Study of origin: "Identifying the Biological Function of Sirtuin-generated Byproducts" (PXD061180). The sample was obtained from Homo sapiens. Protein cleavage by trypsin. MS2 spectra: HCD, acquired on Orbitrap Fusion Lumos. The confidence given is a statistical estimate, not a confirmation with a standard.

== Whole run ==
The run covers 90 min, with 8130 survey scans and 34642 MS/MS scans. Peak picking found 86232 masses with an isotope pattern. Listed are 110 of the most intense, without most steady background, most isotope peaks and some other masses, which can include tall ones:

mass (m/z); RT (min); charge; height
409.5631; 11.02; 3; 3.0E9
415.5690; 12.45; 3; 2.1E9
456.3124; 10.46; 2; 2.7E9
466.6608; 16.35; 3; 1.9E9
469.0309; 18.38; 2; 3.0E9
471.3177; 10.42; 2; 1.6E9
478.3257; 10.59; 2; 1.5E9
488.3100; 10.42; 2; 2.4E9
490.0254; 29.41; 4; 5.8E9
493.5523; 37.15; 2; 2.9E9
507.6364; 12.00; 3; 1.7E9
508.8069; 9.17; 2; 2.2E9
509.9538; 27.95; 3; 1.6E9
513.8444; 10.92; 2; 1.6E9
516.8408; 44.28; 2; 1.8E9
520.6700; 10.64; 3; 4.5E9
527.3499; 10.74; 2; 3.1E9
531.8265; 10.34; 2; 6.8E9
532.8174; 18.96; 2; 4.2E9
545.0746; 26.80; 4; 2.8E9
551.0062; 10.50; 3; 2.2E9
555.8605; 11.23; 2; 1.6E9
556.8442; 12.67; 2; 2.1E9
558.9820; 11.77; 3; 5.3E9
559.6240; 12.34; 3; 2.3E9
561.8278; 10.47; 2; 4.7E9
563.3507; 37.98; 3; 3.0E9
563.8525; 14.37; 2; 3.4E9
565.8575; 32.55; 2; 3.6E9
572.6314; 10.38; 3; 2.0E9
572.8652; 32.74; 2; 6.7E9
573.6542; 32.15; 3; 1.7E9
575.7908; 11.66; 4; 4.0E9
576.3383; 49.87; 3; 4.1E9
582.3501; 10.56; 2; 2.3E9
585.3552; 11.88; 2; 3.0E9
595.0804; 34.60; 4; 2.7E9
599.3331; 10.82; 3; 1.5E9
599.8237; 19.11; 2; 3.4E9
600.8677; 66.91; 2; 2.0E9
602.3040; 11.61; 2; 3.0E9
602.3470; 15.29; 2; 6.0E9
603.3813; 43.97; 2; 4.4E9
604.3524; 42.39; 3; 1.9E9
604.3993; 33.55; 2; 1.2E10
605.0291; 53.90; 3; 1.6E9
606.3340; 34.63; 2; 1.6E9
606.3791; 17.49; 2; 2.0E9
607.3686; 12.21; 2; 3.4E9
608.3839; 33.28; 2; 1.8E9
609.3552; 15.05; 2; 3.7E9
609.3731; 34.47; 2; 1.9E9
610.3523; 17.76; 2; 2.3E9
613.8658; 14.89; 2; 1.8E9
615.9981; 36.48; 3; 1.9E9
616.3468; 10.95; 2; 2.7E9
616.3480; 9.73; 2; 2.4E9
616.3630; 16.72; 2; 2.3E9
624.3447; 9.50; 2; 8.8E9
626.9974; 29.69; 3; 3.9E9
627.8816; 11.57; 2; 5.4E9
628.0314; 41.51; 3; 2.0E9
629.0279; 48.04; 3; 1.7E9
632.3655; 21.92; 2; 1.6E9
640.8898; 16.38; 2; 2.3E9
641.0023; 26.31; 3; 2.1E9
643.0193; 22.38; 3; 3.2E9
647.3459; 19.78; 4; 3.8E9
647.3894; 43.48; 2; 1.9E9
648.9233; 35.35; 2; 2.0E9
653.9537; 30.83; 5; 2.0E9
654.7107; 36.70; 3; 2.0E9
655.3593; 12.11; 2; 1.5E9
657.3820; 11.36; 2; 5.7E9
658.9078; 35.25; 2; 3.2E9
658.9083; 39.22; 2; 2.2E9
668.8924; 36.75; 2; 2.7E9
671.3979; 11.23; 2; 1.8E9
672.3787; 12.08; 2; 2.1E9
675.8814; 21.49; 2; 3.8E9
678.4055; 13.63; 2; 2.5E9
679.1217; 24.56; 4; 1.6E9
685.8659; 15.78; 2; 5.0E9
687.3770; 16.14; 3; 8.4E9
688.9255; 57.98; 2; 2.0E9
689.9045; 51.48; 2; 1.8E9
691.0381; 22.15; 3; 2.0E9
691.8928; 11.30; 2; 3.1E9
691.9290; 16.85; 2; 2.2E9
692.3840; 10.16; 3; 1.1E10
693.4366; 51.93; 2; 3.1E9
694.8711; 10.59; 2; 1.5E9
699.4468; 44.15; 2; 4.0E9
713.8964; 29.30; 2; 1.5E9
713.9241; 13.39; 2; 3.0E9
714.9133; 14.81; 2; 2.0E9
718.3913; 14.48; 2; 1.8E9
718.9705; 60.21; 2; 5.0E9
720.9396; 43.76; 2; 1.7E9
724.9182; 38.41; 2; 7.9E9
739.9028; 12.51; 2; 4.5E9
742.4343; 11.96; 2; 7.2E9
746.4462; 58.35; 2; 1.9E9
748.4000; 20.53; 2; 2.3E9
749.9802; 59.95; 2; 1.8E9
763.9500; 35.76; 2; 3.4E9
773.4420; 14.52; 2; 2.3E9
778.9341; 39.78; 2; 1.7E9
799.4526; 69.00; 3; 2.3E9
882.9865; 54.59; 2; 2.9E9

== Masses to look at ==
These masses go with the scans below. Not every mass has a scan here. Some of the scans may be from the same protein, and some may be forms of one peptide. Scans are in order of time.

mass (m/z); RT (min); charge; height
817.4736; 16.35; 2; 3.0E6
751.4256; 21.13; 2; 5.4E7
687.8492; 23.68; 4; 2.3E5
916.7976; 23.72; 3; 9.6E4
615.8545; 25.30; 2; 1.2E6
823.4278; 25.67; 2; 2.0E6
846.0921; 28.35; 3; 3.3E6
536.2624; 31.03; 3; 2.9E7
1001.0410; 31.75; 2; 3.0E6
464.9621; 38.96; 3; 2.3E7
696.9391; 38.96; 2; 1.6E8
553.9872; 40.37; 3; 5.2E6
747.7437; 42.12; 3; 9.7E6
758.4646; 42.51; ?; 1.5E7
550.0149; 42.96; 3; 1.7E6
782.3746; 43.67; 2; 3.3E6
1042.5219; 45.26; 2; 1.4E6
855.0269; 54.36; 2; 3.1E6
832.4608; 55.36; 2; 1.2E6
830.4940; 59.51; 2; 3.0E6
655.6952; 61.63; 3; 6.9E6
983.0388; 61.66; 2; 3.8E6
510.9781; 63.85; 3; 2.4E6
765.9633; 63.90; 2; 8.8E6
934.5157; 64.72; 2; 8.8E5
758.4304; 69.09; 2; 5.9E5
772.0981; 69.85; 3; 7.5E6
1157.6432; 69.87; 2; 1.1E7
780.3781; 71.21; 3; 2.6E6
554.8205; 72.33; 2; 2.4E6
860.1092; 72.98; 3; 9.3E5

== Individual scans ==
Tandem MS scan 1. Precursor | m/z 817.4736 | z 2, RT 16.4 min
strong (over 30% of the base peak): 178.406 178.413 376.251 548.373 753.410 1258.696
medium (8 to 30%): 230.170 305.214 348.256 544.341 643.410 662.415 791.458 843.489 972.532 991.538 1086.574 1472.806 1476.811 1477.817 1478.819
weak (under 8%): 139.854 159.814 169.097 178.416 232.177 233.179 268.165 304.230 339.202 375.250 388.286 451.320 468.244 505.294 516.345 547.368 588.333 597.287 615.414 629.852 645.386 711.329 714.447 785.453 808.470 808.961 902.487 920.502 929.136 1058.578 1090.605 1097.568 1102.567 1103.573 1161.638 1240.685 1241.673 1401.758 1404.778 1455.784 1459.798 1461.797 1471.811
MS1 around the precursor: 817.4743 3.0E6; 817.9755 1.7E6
Annotation:
y1: 451.32
y2: 548.37
y3: 662.42
y4: 791.46
y5: 920.50
y6: 991.54
y7: 1090.61
y8: 1161.64
y9: 1258.70
y9++: 629.85
b1: 376.25
b3: 544.34
b4: 643.41
b5: 714.45
b6: 843.49
b7: 972.53
b8: 1086.57
y3-NH3: 645.39
y5-H2O: 902.49
y9-H2O: 1240.69
y9-NH3: 1241.67
a1: 348.26
a3: 516.35
a4: 615.41
a8: 1058.58
prec-H2O++: 808.47
prec-NH3++: 808.96
int. PA: 169.10
int. PAV: 268.17
int. PAVA: 339.20
int. PAVAE: 468.24
int. PAVAEE: 597.29
whole tag: 305.21
Best match: (+304.21)-APAVAEENPK(+304.21)
Match probability: 99%
Close rivals: none close
Source protein: Insulin-like growth factor-binding protein 6 (IGFBP6, P24592)

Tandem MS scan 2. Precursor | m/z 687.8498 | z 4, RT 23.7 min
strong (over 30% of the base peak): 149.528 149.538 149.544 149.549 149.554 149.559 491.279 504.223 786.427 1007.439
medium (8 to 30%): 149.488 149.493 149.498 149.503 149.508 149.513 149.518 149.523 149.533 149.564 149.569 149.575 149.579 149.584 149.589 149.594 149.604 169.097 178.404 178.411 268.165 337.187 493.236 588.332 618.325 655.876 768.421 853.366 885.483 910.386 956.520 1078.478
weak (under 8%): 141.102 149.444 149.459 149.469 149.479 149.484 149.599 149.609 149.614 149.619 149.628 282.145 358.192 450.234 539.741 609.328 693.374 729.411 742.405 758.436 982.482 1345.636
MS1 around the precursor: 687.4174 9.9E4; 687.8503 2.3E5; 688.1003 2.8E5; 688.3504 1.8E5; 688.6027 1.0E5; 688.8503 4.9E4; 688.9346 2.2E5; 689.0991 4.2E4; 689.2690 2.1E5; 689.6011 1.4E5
Annotation:
y5: 493.24
y9: 853.37
y10: 910.39
y11: 1007.44
y11++: 504.22
y12: 1078.48
y12++: 539.74
y15: 1345.64
b2: 491.28
b3: 588.33
b5: 786.43
b5-H2O: 768.42
a5: 758.44
int. PAV: 268.17
int. PPS: 282.15
int. PAPA: 337.19
int. PPSPA: 450.23
Best match: (+304.21)-GEPPTPPSPAPAPAVAPGGSSESSSGR
Match probability: 90%
Close rivals: none close
Source protein: Protein capicua homolog (CIC, Q96RK0)

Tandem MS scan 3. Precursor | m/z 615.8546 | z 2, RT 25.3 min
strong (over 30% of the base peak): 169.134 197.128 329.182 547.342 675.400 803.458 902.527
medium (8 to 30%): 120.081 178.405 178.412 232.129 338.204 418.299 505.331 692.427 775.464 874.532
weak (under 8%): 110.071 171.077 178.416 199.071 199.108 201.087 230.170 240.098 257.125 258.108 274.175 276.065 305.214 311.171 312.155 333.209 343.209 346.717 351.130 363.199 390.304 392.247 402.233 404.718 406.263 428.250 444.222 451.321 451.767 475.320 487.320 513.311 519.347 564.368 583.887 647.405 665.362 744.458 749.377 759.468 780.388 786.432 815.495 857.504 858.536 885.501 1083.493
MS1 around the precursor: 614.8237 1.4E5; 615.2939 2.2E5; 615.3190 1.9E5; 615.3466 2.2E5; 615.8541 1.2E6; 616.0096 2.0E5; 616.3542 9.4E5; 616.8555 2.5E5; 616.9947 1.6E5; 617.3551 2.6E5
Annotation:
y2: 232.13
y3: 329.18
y4: 428.25
b1: 418.30
b2: 547.34
b3: 675.40
b4: 803.46
b5: 902.53
y3-H2O: 311.17
y3-NH3: 312.16
b4-NH3: 786.43
b5-NH3: 885.50
a1: 390.30
a2: 519.35
a3: 647.41
a4: 775.46
a5: 874.53
int. VP-CO: 169.13
int. VP: 197.13
int. EQ-H2O: 240.10
int. QQ: 257.13
int. EQ: 258.11
whole tag: 305.21
Best match: (+304.21)-LEQQVPVN
Match probability: 99%
Close rivals: none close
Source protein: Large ribosomal subunit protein uL3 (RPL3, P39023)

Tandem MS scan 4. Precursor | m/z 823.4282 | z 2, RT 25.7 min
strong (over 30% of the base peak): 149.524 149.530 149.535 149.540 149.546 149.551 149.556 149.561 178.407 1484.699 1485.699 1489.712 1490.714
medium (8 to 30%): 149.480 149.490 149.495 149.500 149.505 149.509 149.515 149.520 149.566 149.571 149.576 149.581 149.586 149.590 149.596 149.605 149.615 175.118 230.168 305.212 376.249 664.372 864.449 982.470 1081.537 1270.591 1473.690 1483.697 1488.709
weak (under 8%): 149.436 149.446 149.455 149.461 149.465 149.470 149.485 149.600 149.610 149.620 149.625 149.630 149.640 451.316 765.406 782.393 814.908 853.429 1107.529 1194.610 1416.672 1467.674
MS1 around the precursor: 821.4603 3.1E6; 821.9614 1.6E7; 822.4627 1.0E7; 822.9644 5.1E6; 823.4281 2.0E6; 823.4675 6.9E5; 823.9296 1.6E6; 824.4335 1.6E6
Annotation:
y1: 175.12
y5: 664.37
y7: 864.45
y9: 1107.53
y10: 1270.59
b1: 376.25
b4: 782.39
b5: 853.43
b6: 982.47
b7: 1081.54
b8: 1194.61
prec-NH3++: 814.91
whole tag: 305.21
Best match: (+304.21)-AYNEAEVLYNR
Match probability: 90%
Close rivals: none close
Source protein: Structural maintenance of chromosomes protein 6 (SMC6, Q96SB8)

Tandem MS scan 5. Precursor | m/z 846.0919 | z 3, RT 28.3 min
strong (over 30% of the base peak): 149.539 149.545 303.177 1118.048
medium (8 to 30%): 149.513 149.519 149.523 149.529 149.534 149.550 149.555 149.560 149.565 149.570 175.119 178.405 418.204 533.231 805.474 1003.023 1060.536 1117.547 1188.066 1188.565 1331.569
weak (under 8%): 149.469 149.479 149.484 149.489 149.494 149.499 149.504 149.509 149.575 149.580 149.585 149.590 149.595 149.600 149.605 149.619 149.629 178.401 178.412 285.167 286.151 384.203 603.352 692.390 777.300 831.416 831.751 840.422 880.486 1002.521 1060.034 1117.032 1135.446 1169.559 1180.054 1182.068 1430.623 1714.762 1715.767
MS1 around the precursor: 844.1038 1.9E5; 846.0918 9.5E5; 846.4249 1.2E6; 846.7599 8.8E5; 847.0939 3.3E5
Annotation:
y1: 175.12
y2: 303.18
y3: 418.20
y4: 533.23
y6: 777.30
y9: 1135.45
y11: 1331.57
b4: 692.39
b5: 805.47
b8++: 603.35
b13++: 880.49
b15++: 1002.52
b16++: 1060.03
b17++: 1117.55
y2-H2O: 285.17
y2-NH3: 286.15
y14-NH3: 1714.76
prec-NH3+++: 840.42
b15++ 13C: 1003.02
b16++ 13C: 1060.54
b17++ 13C: 1118.05
y14-NH3 13C: 1715.77
Best match: (+304.21)-GQTTLPFRPVTQEEDDDQR
Match probability: 99%
Close rivals: none close
Source protein: Structural maintenance of chromosomes protein 6 (SMC6, Q96SB8)

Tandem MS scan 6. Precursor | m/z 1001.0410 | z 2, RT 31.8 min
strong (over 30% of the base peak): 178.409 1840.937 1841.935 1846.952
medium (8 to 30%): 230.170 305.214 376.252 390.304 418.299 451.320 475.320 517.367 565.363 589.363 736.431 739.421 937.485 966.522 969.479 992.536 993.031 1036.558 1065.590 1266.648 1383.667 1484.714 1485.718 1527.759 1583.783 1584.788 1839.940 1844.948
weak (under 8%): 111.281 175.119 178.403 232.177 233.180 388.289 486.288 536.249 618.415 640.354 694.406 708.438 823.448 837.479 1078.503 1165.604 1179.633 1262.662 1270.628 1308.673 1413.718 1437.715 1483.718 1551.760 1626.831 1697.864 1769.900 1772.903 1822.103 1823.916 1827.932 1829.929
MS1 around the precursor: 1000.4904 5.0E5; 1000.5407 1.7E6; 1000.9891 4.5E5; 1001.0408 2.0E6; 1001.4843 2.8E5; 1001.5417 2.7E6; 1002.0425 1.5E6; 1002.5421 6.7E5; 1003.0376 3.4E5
Annotation:
y1: 175.12
y6: 640.35
y7: 739.42
y15: 1483.72
b1: 418.30
b2: 517.37
b3: 618.42
a1: 390.30
whole tag: 305.21
y15 13C: 1484.71
y15 13C2: 1485.72
Best match: (+304.21)-LVTGGGEEVDVHSLGAR selected as M+1
Match probability: 85%
Close rivals: none close
Source protein: Nucleoredoxin (NXN, Q6DKJ4)

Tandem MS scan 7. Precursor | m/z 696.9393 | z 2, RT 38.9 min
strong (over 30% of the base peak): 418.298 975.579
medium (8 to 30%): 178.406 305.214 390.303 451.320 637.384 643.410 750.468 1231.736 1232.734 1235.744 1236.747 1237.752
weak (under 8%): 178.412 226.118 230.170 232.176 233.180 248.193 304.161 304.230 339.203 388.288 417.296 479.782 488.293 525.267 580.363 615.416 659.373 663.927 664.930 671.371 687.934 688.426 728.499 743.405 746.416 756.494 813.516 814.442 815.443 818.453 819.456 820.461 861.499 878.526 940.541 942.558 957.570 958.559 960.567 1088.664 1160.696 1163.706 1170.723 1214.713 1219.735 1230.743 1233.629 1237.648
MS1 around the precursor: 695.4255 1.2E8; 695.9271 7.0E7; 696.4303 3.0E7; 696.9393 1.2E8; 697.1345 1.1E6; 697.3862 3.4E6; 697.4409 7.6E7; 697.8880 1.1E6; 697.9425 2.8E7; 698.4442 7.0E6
Annotation:
y1: 451.32
y2: 580.36
y3: 637.38
y4: 750.47
y5: 878.53
y6: 975.58
y6++: 488.29
b1: 418.30
b3: 643.41
b4: 756.49
b5: 813.52
b6: 942.56
y5-NH3: 861.50
y6-H2O: 957.57
y6-NH3: 958.56
y6-NH3++: 479.78
a1: 390.30
a3: 615.42
a4: 728.50
prec-H2O++: 687.93
prec-NH3++: 688.43
int. PQ: 226.12
int. PQL: 339.20
int. PQLGE: 525.27
whole tag: 305.21
Best match: (+304.21)-LPQLGEK(+304.21)
Match probability: 99%
Close rivals: none close
Source protein: Cell cycle and apoptosis regulator protein 2 (CCAR2, Q8N163)

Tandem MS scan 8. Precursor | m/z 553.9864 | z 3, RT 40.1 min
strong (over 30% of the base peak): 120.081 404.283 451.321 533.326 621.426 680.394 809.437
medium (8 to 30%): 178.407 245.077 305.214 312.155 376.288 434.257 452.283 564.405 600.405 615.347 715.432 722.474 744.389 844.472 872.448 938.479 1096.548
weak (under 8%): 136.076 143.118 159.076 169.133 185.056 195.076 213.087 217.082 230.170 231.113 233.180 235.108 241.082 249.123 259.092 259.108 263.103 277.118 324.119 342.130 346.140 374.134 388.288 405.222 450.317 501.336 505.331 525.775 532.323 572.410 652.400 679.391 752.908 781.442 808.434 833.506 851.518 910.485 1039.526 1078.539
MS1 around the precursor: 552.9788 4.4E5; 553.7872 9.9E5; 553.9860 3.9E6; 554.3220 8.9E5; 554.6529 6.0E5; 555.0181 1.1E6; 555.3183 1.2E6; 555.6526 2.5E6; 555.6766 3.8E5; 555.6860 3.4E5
Annotation:
y1: 451.32
y2: 564.41
y3: 621.43
y4: 722.47
y5: 851.52
b1: 434.26
b2: 533.33
b3: 680.39
b4: 809.44
b5: 938.48
b6: 1039.53
b7: 1096.55
y5-H2O: 833.51
b7-H2O: 1078.54
a2: 505.33
a3: 652.40
a4: 781.44
a5: 910.49
int. TG: 159.08
int. EE-H2O: 241.08
int. FE-CO: 249.12
int. EE: 259.09
int. FE-H2O: 259.11
int. FE: 277.12
F immonium: 120.08
whole tag: 305.21
Best match: (+304.21)-EVFEETGIK(+304.21)
Match probability: 99%
Close rivals: none close
Source protein: Nucleoside diphosphate-linked moiety X motif 6 (NUDT6, P53370)

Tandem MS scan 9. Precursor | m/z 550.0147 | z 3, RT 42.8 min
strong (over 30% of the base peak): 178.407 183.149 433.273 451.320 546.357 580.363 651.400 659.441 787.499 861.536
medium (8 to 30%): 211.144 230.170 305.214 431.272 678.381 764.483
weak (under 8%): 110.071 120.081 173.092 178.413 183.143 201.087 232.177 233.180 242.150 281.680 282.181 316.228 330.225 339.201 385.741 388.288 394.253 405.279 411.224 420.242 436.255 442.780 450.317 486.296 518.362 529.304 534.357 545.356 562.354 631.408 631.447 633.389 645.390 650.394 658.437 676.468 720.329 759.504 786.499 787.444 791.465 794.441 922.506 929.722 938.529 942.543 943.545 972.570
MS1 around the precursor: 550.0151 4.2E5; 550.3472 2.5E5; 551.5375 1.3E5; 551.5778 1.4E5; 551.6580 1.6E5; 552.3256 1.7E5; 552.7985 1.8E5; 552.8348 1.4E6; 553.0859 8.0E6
Annotation:
y1: 451.32
y2: 580.36
y3: 651.40
y4: 764.48
y5: 861.54
y5++: 431.27
b1: 433.27
b2: 546.36
b3: 659.44
b4: 787.50
y2-H2O: 562.35
y2-H2O++: 281.68
y3-H2O: 633.39
y6-NH3: 972.57
y6-H2O++: 486.30
a1: 405.28
a2: 518.36
a3: 631.45
a4: 759.50
int. AE-CO: 173.09
int. PI-CO: 183.15
int. AE: 201.09
int. PI: 211.14
int. IQ: 242.15
int. PIA: 282.18
int. IQP: 339.20
int. PIAE: 411.22
whole tag: 305.21
Best match: (+304.21)-QLIQPIAEK(+304.21)
Match probability: 99%
Close rivals: none close
Source protein: Nucleoredoxin (NXN, Q6DKJ4)

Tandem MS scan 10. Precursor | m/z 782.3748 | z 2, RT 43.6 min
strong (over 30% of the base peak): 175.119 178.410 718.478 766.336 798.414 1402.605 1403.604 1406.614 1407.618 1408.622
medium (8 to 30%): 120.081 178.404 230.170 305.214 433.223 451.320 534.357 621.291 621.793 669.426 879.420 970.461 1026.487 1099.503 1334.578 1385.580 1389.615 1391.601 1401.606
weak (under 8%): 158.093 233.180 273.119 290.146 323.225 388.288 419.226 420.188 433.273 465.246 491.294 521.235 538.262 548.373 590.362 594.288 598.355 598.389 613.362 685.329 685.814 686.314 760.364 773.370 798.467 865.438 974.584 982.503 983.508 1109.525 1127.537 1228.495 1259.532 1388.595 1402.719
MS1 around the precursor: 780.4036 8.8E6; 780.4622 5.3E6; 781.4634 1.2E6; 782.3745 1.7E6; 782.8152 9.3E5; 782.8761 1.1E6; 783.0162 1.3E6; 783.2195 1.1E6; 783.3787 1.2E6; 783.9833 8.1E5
Annotation:
y1: 175.12
y2: 290.15
y4: 538.26
y5: 685.33
y6: 798.41
y8: 970.46
y9: 1099.50
b1: 465.25
b2: 594.29
b4: 766.34
b5: 879.42
b6: 1026.49
b7: 1127.54
y1-NH3: 158.09
y2-NH3: 273.12
y3-NH3: 420.19
y4-NH3: 521.24
b7-H2O: 1109.53
prec-H2O++: 773.37
F immonium: 120.08
whole tag: 305.21
Best match: (+304.21)-C(+57.02)EGDIFTFDR
Match probability: 99%
Close rivals: none close
Source protein: Protein capicua homolog (CIC, Q96RK0)

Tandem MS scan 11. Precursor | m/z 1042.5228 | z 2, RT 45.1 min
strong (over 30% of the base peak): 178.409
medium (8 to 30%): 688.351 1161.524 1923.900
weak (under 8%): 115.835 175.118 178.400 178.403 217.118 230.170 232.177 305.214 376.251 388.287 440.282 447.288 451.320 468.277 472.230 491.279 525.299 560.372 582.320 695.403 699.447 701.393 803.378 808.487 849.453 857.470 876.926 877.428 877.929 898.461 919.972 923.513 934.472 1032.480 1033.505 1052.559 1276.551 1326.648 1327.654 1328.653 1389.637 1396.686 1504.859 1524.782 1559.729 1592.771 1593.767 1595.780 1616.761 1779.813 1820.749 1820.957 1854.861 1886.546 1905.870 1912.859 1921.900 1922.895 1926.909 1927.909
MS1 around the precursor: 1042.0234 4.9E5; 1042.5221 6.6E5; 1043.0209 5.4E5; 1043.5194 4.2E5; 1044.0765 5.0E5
Annotation:
y1: 175.12
y5: 688.35
y6: 803.38
y8: 1032.48
y9: 1161.52
y10: 1276.55
y11: 1389.64
y13: 1559.73
y14: 1616.76
b1: 468.28
b2: 525.30
b3: 582.32
b4: 695.40
b5: 808.49
b6: 923.51
b7: 1052.56
b10: 1396.69
b12: 1595.78
y3-NH3: 472.23
a1: 440.28
prec-H2O++: 1033.51
whole tag: 305.21
Best match: (+304.21)-YGGLLDETQDAQWQR
Match probability: 99%
Close rivals: none close
Source protein: Inositol hexakisphosphate and diphosphoinositol-pentakisphosphate kinase 1 (PPIP5K1, Q6PFW1)

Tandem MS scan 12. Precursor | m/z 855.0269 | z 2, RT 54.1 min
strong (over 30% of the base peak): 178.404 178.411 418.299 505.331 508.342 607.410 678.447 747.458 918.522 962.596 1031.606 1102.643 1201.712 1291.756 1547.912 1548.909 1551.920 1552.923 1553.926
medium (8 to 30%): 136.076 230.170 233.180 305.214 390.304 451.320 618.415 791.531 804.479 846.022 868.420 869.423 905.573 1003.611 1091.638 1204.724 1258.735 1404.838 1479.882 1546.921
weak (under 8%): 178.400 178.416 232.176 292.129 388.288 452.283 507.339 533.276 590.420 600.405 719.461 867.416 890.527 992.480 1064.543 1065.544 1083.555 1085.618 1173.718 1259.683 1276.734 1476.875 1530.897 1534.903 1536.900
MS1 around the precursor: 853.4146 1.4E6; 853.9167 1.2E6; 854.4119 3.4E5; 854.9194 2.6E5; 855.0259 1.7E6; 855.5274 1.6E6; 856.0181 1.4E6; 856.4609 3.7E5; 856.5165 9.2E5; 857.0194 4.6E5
Annotation:
y1: 451.32
y2: 508.34
y3: 607.41
y4: 678.45
y5: 791.53
y6: 905.57
y7: 962.60
y8: 1091.64
y9: 1204.72
y10: 1291.76
b1: 418.30
b2: 505.33
b3: 618.42
b4: 747.46
b5: 804.48
b6: 918.52
b7: 1031.61
b8: 1102.64
b9: 1201.71
b10: 1258.74
b3-H2O: 600.41
b8-NH3: 1085.62
a1: 390.30
a3: 590.42
a4: 719.46
a6: 890.53
a7: 1003.61
a9: 1173.72
prec-H2O++: 846.02
whole tag: 305.21
Best match: (+304.21)-LSIEGNIAVGK(+304.21)
Match probability: 99%
Close rivals: none close
Source protein: Deoxyguanosine kinase, mitochondrial (DGUOK, Q16854)

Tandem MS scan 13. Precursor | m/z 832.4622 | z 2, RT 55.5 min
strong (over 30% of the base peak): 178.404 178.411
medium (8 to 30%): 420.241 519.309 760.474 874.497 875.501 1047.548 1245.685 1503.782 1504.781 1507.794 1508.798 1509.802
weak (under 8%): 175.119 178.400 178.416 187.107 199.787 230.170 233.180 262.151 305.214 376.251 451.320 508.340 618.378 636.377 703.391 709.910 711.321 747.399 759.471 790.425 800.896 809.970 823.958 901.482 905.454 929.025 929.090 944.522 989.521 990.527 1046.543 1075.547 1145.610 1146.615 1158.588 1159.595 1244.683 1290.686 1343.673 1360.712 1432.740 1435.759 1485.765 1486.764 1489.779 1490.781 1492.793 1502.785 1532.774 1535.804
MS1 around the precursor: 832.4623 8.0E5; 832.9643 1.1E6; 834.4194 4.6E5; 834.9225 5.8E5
Annotation:
y1: 175.12
y2: 262.15
y7: 759.47
y8: 874.50
y9: 989.52
y10: 1046.54
y11: 1145.61
y12: 1244.68
b1: 420.24
b2: 519.31
b3: 618.38
b5: 790.43
b6: 905.45
b8: 1075.55
b9-H2O: 1158.59
whole tag: 305.21
b9-H2O 13C: 1159.60
Best match: (+304.21)-DVVGN(+0.98)DVATILSR
Match probability: 99%
Close rivals: none close
Source protein: Actin-binding protein WASF2 (WASF2, Q9Y6W5)

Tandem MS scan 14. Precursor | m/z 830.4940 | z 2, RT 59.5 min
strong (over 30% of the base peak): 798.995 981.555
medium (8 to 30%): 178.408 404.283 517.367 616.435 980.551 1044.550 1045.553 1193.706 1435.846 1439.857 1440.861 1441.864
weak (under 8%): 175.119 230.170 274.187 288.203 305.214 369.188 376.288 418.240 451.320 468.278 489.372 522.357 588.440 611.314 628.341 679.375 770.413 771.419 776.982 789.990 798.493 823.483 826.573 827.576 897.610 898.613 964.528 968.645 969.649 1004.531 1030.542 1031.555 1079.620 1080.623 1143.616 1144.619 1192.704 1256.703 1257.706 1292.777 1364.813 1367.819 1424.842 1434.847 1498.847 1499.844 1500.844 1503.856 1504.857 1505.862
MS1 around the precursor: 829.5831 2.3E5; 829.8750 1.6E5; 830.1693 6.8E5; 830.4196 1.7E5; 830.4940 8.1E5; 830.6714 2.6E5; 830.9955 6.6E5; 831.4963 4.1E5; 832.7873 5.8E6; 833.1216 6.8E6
Annotation:
y1: 175.12
y2: 274.19
y10: 1044.55
y11: 1143.62
y12: 1256.70
b1: 404.28
b2: 517.37
b3: 616.44
b5: 826.57
b6: 897.61
b7: 968.65
y6-CH4SO: 628.34
y8-CH4SO: 770.41
y10-CH4SO: 980.55
y11-CH4SO: 1079.62
y12-CH4SO: 1192.70
a1: 376.29
a2: 489.37
a3: 588.44
prec-CH4SO++: 798.49
whole tag: 305.21
b6 13C: 898.61
Best match: (+304.21)-VLVPLAAPSM(+15.99)SVR
Match probability: 99%
Close rivals: none close
Source protein: Protein capicua homolog (CIC, Q96RK0)

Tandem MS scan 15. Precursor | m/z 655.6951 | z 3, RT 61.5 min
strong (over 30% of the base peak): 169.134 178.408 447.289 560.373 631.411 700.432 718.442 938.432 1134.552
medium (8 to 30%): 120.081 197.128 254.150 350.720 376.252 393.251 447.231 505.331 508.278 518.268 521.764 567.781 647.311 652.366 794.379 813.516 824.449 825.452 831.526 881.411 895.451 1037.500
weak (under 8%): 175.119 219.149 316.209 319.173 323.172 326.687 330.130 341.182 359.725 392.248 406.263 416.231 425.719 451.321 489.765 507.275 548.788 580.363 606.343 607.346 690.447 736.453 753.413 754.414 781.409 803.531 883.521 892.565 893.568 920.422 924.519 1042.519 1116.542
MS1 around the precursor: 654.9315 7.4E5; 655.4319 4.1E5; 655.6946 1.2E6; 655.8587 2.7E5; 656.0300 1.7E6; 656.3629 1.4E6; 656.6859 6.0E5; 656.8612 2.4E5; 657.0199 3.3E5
Annotation:
y1: 175.12
y3: 319.17
y5: 447.23
y6: 518.27
y7: 647.31
y8: 794.38
y9: 881.41
y10: 938.43
y11: 1037.50
y12: 1134.55
y12++: 567.78
b1: 376.25
b2: 447.29
b3: 560.37
b4: 631.41
b5: 718.44
b6: 831.53
y10-H2O: 920.42
y12-H2O: 1116.54
b5-H2O: 700.43
b6-H2O: 813.52
a5: 690.45
a6: 803.53
int. PV-CO: 169.13
int. PV: 197.13
int. PVG: 254.15
int. PVGS: 341.18
F immonium: 120.08
Best match: (+304.21)-AAIASIPVGSFEAGASGR
Match probability: 99%
Close rivals: none close
Source protein: Protein capicua homolog (CIC, Q96RK0)

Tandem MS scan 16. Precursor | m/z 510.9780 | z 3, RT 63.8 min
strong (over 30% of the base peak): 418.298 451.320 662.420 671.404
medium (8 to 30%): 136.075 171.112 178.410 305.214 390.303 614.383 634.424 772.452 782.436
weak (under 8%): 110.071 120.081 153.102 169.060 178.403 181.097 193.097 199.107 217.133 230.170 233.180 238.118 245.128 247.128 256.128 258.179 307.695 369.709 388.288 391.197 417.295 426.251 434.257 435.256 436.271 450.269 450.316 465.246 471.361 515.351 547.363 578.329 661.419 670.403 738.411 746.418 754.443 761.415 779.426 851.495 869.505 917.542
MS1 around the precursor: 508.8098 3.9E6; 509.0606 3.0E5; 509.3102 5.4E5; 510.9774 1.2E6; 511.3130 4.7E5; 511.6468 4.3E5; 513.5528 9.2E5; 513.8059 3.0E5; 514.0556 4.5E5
Annotation:
y1: 451.32
y2: 614.38
y2++: 307.70
y3: 671.40
y4: 772.45
y5: 869.51
y5++: 435.26
b1: 418.30
b2: 515.35
b3: 662.42
b6: 917.54
y4-H2O: 754.44
y5-H2O: 851.50
y5-H2O++: 426.25
a1: 390.30
a3: 634.42
int. PT-CO: 171.11
int. PT-H2O: 181.10
int. PT: 199.11
int. PF-CO: 217.13
int. PTG-H2O: 238.12
int. PF: 245.13
int. PTG: 256.13
F immonium: 120.08
Y immonium: 136.08
whole tag: 305.21
Best match: (+304.21)-LPFPTGYK(+304.21)
Match probability: 99%
Close rivals: none close
Source protein: Protein SPT2 homolog (SPTY2D1, Q68D10)

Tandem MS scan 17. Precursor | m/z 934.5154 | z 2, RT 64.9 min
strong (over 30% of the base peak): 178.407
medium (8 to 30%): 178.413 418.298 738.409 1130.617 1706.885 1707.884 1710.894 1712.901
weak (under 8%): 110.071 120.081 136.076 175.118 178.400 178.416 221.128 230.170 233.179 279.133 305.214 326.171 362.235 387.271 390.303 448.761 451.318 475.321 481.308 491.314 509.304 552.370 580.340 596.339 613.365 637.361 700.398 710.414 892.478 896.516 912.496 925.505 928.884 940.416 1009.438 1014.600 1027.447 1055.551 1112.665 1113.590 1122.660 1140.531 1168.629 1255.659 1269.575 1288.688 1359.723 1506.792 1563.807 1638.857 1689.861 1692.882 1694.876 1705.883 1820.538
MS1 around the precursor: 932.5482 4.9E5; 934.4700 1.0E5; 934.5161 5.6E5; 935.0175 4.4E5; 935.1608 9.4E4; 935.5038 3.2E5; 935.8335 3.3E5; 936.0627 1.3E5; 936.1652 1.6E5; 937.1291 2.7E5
Annotation:
y1: 175.12
y3: 387.27
y5: 613.37
y6: 700.40
y10: 1130.62
y12: 1288.69
y13: 1359.72
y14: 1506.79
b1: 362.24
b2: 509.30
b3: 580.34
b4: 637.36
b5: 738.41
b7: 892.48
b8: 1055.55
b9: 1168.63
b10: 1255.66
y5-NH3: 596.34
y10-NH3: 1113.59
a2: 481.31
a5: 710.41
prec-H2O++: 925.51
int. PEV: 326.17
F immonium: 120.08
Y immonium: 136.08
whole tag: 305.21
Best match: (+304.21)-GFAGTPGYLSPEVLR
Match probability: 99%
Close rivals: none close
Source protein: Calcium/calmodulin-dependent protein kinase type II subunit beta (CAMK2B, Q13554) (or a close relative)

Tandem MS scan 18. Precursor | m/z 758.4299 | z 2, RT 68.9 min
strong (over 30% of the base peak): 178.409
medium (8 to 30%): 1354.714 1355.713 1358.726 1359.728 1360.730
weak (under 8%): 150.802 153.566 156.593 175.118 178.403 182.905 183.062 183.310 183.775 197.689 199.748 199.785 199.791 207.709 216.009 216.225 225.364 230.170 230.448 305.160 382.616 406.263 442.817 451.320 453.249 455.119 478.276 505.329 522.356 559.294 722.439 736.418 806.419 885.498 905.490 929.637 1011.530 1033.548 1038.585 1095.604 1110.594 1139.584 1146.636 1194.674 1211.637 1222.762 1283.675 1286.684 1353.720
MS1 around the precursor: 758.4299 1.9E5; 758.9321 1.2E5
Annotation:
y1: 175.12
y4: 478.28
y9: 1011.53
y10: 1110.59
b1: 406.26
b2: 505.33
b7: 1038.59
b8: 1095.60
b9: 1194.67
y2-NH3: 305.16
y7-NH3: 806.42
Best match: (+304.21)-TVTSTMLGVFR
Match probability: 90%
Close rivals: none close
Source protein: GTP cyclohydrolase 1 (GCH1, P30793)

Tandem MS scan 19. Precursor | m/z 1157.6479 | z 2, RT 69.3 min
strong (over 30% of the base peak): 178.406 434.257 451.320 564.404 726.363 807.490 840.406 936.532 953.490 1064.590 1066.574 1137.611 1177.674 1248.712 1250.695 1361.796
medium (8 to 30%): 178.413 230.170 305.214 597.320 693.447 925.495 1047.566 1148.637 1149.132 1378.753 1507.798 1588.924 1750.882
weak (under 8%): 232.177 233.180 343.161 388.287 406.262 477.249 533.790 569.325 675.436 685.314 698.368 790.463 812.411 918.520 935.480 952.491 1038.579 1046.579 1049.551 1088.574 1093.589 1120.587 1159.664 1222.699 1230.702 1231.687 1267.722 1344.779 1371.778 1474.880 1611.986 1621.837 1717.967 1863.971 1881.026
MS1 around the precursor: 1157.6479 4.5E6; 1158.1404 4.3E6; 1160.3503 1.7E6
Annotation:
y1: 451.32
y2: 564.40
y3: 693.45
y4: 807.49
y5: 936.53
y6: 1064.59
y7: 1177.67
y8: 1248.71
y9: 1361.80
y10: 1474.88
y11: 1588.92
y12: 1717.97
y13: 1881.03
b1: 434.26
b2: 597.32
b3: 726.36
b4: 840.41
b5: 953.49
b6: 1066.57
b7: 1137.61
b8: 1250.70
b9: 1378.75
b10: 1507.80
b11: 1621.84
b12: 1750.88
b13: 1863.97
y3-H2O: 675.44
y4-NH3: 790.46
y5-H2O: 918.52
y6-H2O: 1046.58
y6-NH3: 1047.57
y7-H2O: 1159.66
y8-H2O: 1230.70
y8-NH3: 1231.69
y9-NH3: 1344.78
b5-H2O: 935.48
b6-NH3: 1049.55
b7-NH3: 1120.59
a1: 406.26
a2: 569.33
a3: 698.37
a4: 812.41
a5: 925.50
a6: 1038.58
a8: 1222.70
prec-H2O++: 1148.64
prec-NH3++: 1149.13
whole tag: 305.21
Best match: (+304.21)-EYENIIALQENELK(+304.21)
Match probability: 99%
Close rivals: none close
Source protein: Nucleobindin-2 (NUCB2, P80303)

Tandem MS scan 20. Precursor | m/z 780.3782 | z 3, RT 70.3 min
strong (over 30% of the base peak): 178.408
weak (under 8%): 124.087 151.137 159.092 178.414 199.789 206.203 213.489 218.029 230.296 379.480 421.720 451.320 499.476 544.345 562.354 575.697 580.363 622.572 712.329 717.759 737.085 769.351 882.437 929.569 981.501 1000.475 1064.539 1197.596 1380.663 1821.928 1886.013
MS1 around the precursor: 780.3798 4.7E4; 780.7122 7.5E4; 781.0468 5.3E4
Annotation: no ion series assigned
Best match: no peptide assigned

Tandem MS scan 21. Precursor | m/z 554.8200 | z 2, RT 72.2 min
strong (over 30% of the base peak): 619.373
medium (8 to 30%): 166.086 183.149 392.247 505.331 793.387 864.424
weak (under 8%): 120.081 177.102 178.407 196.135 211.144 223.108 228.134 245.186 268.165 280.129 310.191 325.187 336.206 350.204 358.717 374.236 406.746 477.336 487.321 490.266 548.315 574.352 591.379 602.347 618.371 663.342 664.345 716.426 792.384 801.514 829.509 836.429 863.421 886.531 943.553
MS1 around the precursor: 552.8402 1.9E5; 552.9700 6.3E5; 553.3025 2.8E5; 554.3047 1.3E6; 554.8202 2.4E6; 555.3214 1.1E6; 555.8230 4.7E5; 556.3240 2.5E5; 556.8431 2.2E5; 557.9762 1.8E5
Annotation:
y1: 166.09
y2: 223.11
y3: 280.13
y5: 490.27
b1: 392.25
b2: 505.33
b3: 619.37
b4: 716.43
b5: 829.51
b6: 886.53
b7: 943.55
b2-H2O: 487.32
b3-NH3: 602.35
a2: 477.34
a3: 591.38
a5: 801.51
int. PL-CO: 183.15
int. PL: 211.14
int. IN: 228.13
int. PLG: 268.17
int. INP: 325.19
F immonium: 120.08
Best match: (+304.21)-SINPLGGF
Match probability: 99%
Close rivals: none close
Source protein: Large ribosomal subunit protein uL3 (RPL3, P39023)

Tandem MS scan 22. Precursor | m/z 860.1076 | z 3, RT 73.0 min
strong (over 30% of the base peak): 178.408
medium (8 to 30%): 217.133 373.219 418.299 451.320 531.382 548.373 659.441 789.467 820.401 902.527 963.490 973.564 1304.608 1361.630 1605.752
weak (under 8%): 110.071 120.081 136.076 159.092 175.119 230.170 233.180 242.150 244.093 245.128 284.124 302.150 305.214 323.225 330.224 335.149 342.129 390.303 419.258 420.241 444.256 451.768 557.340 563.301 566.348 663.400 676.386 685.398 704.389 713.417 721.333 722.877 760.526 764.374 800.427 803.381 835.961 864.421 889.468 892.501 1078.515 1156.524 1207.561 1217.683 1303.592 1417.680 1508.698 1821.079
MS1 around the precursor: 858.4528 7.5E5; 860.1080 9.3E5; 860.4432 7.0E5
Annotation:
y1: 175.12
y3: 373.22
y4: 444.26
y5: 557.34
y6: 685.40
y7: 800.43
y8: 963.49
y9: 1078.52
y10: 1207.56
y11: 1304.61
y12: 1361.63
y13: 1508.70
y14: 1605.75
y14++: 803.38
b1: 418.30
b2: 531.38
b3: 659.44
b5: 902.53
b6: 973.56
b8: 1217.68
a1: 390.30
int. PF-CO: 217.13
int. LQ: 242.15
int. QD: 244.09
int. PF: 245.13
int. DAP: 284.12
int. PFG: 302.15
int. PED: 342.13
F immonium: 120.08
Y immonium: 136.08
whole tag: 305.21
Best match: (+304.21)-ILQQDAPFGPEDYDQLAPTR
Match probability: 99%
Close rivals: none close
Source protein: Inositol hexakisphosphate and diphosphoinositol-pentakisphosphate kinase 1 (PPIP5K1, Q6PFW1)

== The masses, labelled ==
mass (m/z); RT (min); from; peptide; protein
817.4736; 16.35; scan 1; (+304.21)-APAVAEENPK(+304.21); IGFBP6
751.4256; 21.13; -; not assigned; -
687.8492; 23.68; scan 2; (+304.21)-GEPPTPPSPAPAPAVAPGGSSESSSGR; CIC
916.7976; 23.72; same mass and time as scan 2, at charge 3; (+304.21)-GEPPTPPSPAPAPAVAPGGSSESSSGR; CIC
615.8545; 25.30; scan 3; (+304.21)-LEQQVPVN; RPL3
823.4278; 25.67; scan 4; (+304.21)-AYNEAEVLYNR; SMC6
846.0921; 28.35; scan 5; (+304.21)-GQTTLPFRPVTQEEDDDQR; SMC6
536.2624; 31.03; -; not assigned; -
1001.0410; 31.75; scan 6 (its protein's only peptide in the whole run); (+304.21)-LVTGGGEEVDVHSLGAR selected as M+1; NXN (rests on one peptide)
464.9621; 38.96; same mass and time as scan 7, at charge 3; (+304.21)-LPQLGEK(+304.21); CCAR2
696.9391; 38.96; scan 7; (+304.21)-LPQLGEK(+304.21); CCAR2
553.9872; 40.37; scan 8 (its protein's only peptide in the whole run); (+304.21)-EVFEETGIK(+304.21); NUDT6 (rests on one peptide)
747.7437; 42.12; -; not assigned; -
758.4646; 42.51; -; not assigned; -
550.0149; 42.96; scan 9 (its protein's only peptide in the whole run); (+304.21)-QLIQPIAEK(+304.21); NXN (rests on one peptide)
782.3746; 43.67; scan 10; (+304.21)-C(+57.02)EGDIFTFDR; CIC
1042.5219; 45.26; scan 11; (+304.21)-YGGLLDETQDAQWQR; PPIP5K1
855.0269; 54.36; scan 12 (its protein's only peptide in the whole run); (+304.21)-LSIEGNIAVGK(+304.21); DGUOK (rests on one peptide)
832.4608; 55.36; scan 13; (+304.21)-DVVGN(+0.98)DVATILSR; WASF2
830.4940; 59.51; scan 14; (+304.21)-VLVPLAAPSM(+15.99)SVR; CIC
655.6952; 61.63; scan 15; (+304.21)-AAIASIPVGSFEAGASGR; CIC
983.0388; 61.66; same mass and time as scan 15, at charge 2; (+304.21)-AAIASIPVGSFEAGASGR; CIC
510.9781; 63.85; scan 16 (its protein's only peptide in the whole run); (+304.21)-LPFPTGYK(+304.21); SPTY2D1 (rests on one peptide)
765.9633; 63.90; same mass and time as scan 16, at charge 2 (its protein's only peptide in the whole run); (+304.21)-LPFPTGYK(+304.21); SPTY2D1 (rests on one peptide)
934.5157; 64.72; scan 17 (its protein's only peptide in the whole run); (+304.21)-GFAGTPGYLSPEVLR; CAMK2B (or a close relative) (rests on one peptide)
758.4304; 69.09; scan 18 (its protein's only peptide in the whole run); (+304.21)-TVTSTMLGVFR; GCH1 (rests on one peptide)
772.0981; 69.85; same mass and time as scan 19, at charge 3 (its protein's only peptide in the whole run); (+304.21)-EYENIIALQENELK(+304.21); NUCB2 (rests on one peptide)
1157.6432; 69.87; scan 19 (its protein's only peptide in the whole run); (+304.21)-EYENIIALQENELK(+304.21); NUCB2 (rests on one peptide)
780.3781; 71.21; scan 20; not assigned; -
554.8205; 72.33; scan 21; (+304.21)-SINPLGGF; RPL3
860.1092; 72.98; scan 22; (+304.21)-ILQQDAPFGPEDYDQLAPTR; PPIP5K1

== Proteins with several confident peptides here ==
- Scans 2, 10, 14 and 15: 4 peptides of Protein capicua homolog (CIC, Q96RK0). These scans cover residues 1831-1843, 2091-2108, 2196-2222 and 2341-2350 of its 2517 residues.
- Scans 3 and 21: 2 peptides of Large ribosomal subunit protein uL3 (RPL3, P39023). These scans cover residues 201-208 and 313-320 of its 403 residues.
- Scans 4 and 5: 2 peptides of Structural maintenance of chromosomes protein 6 (SMC6, Q96SB8). These scans cover residues 359-369 and 1073-1091 of its 1091 residues.
- Scans 6 and 9: 2 peptides of Nucleoredoxin (NXN, Q6DKJ4). These scans cover residues 13-29 and 346-354 of its 435 residues.
- Scans 11 and 22: 2 peptides of Inositol hexakisphosphate and diphosphoinositol-pentakisphosphate kinase 1 (PPIP5K1, Q6PFW1). These scans cover residues 638-657 and 854-868 of its 1433 residues.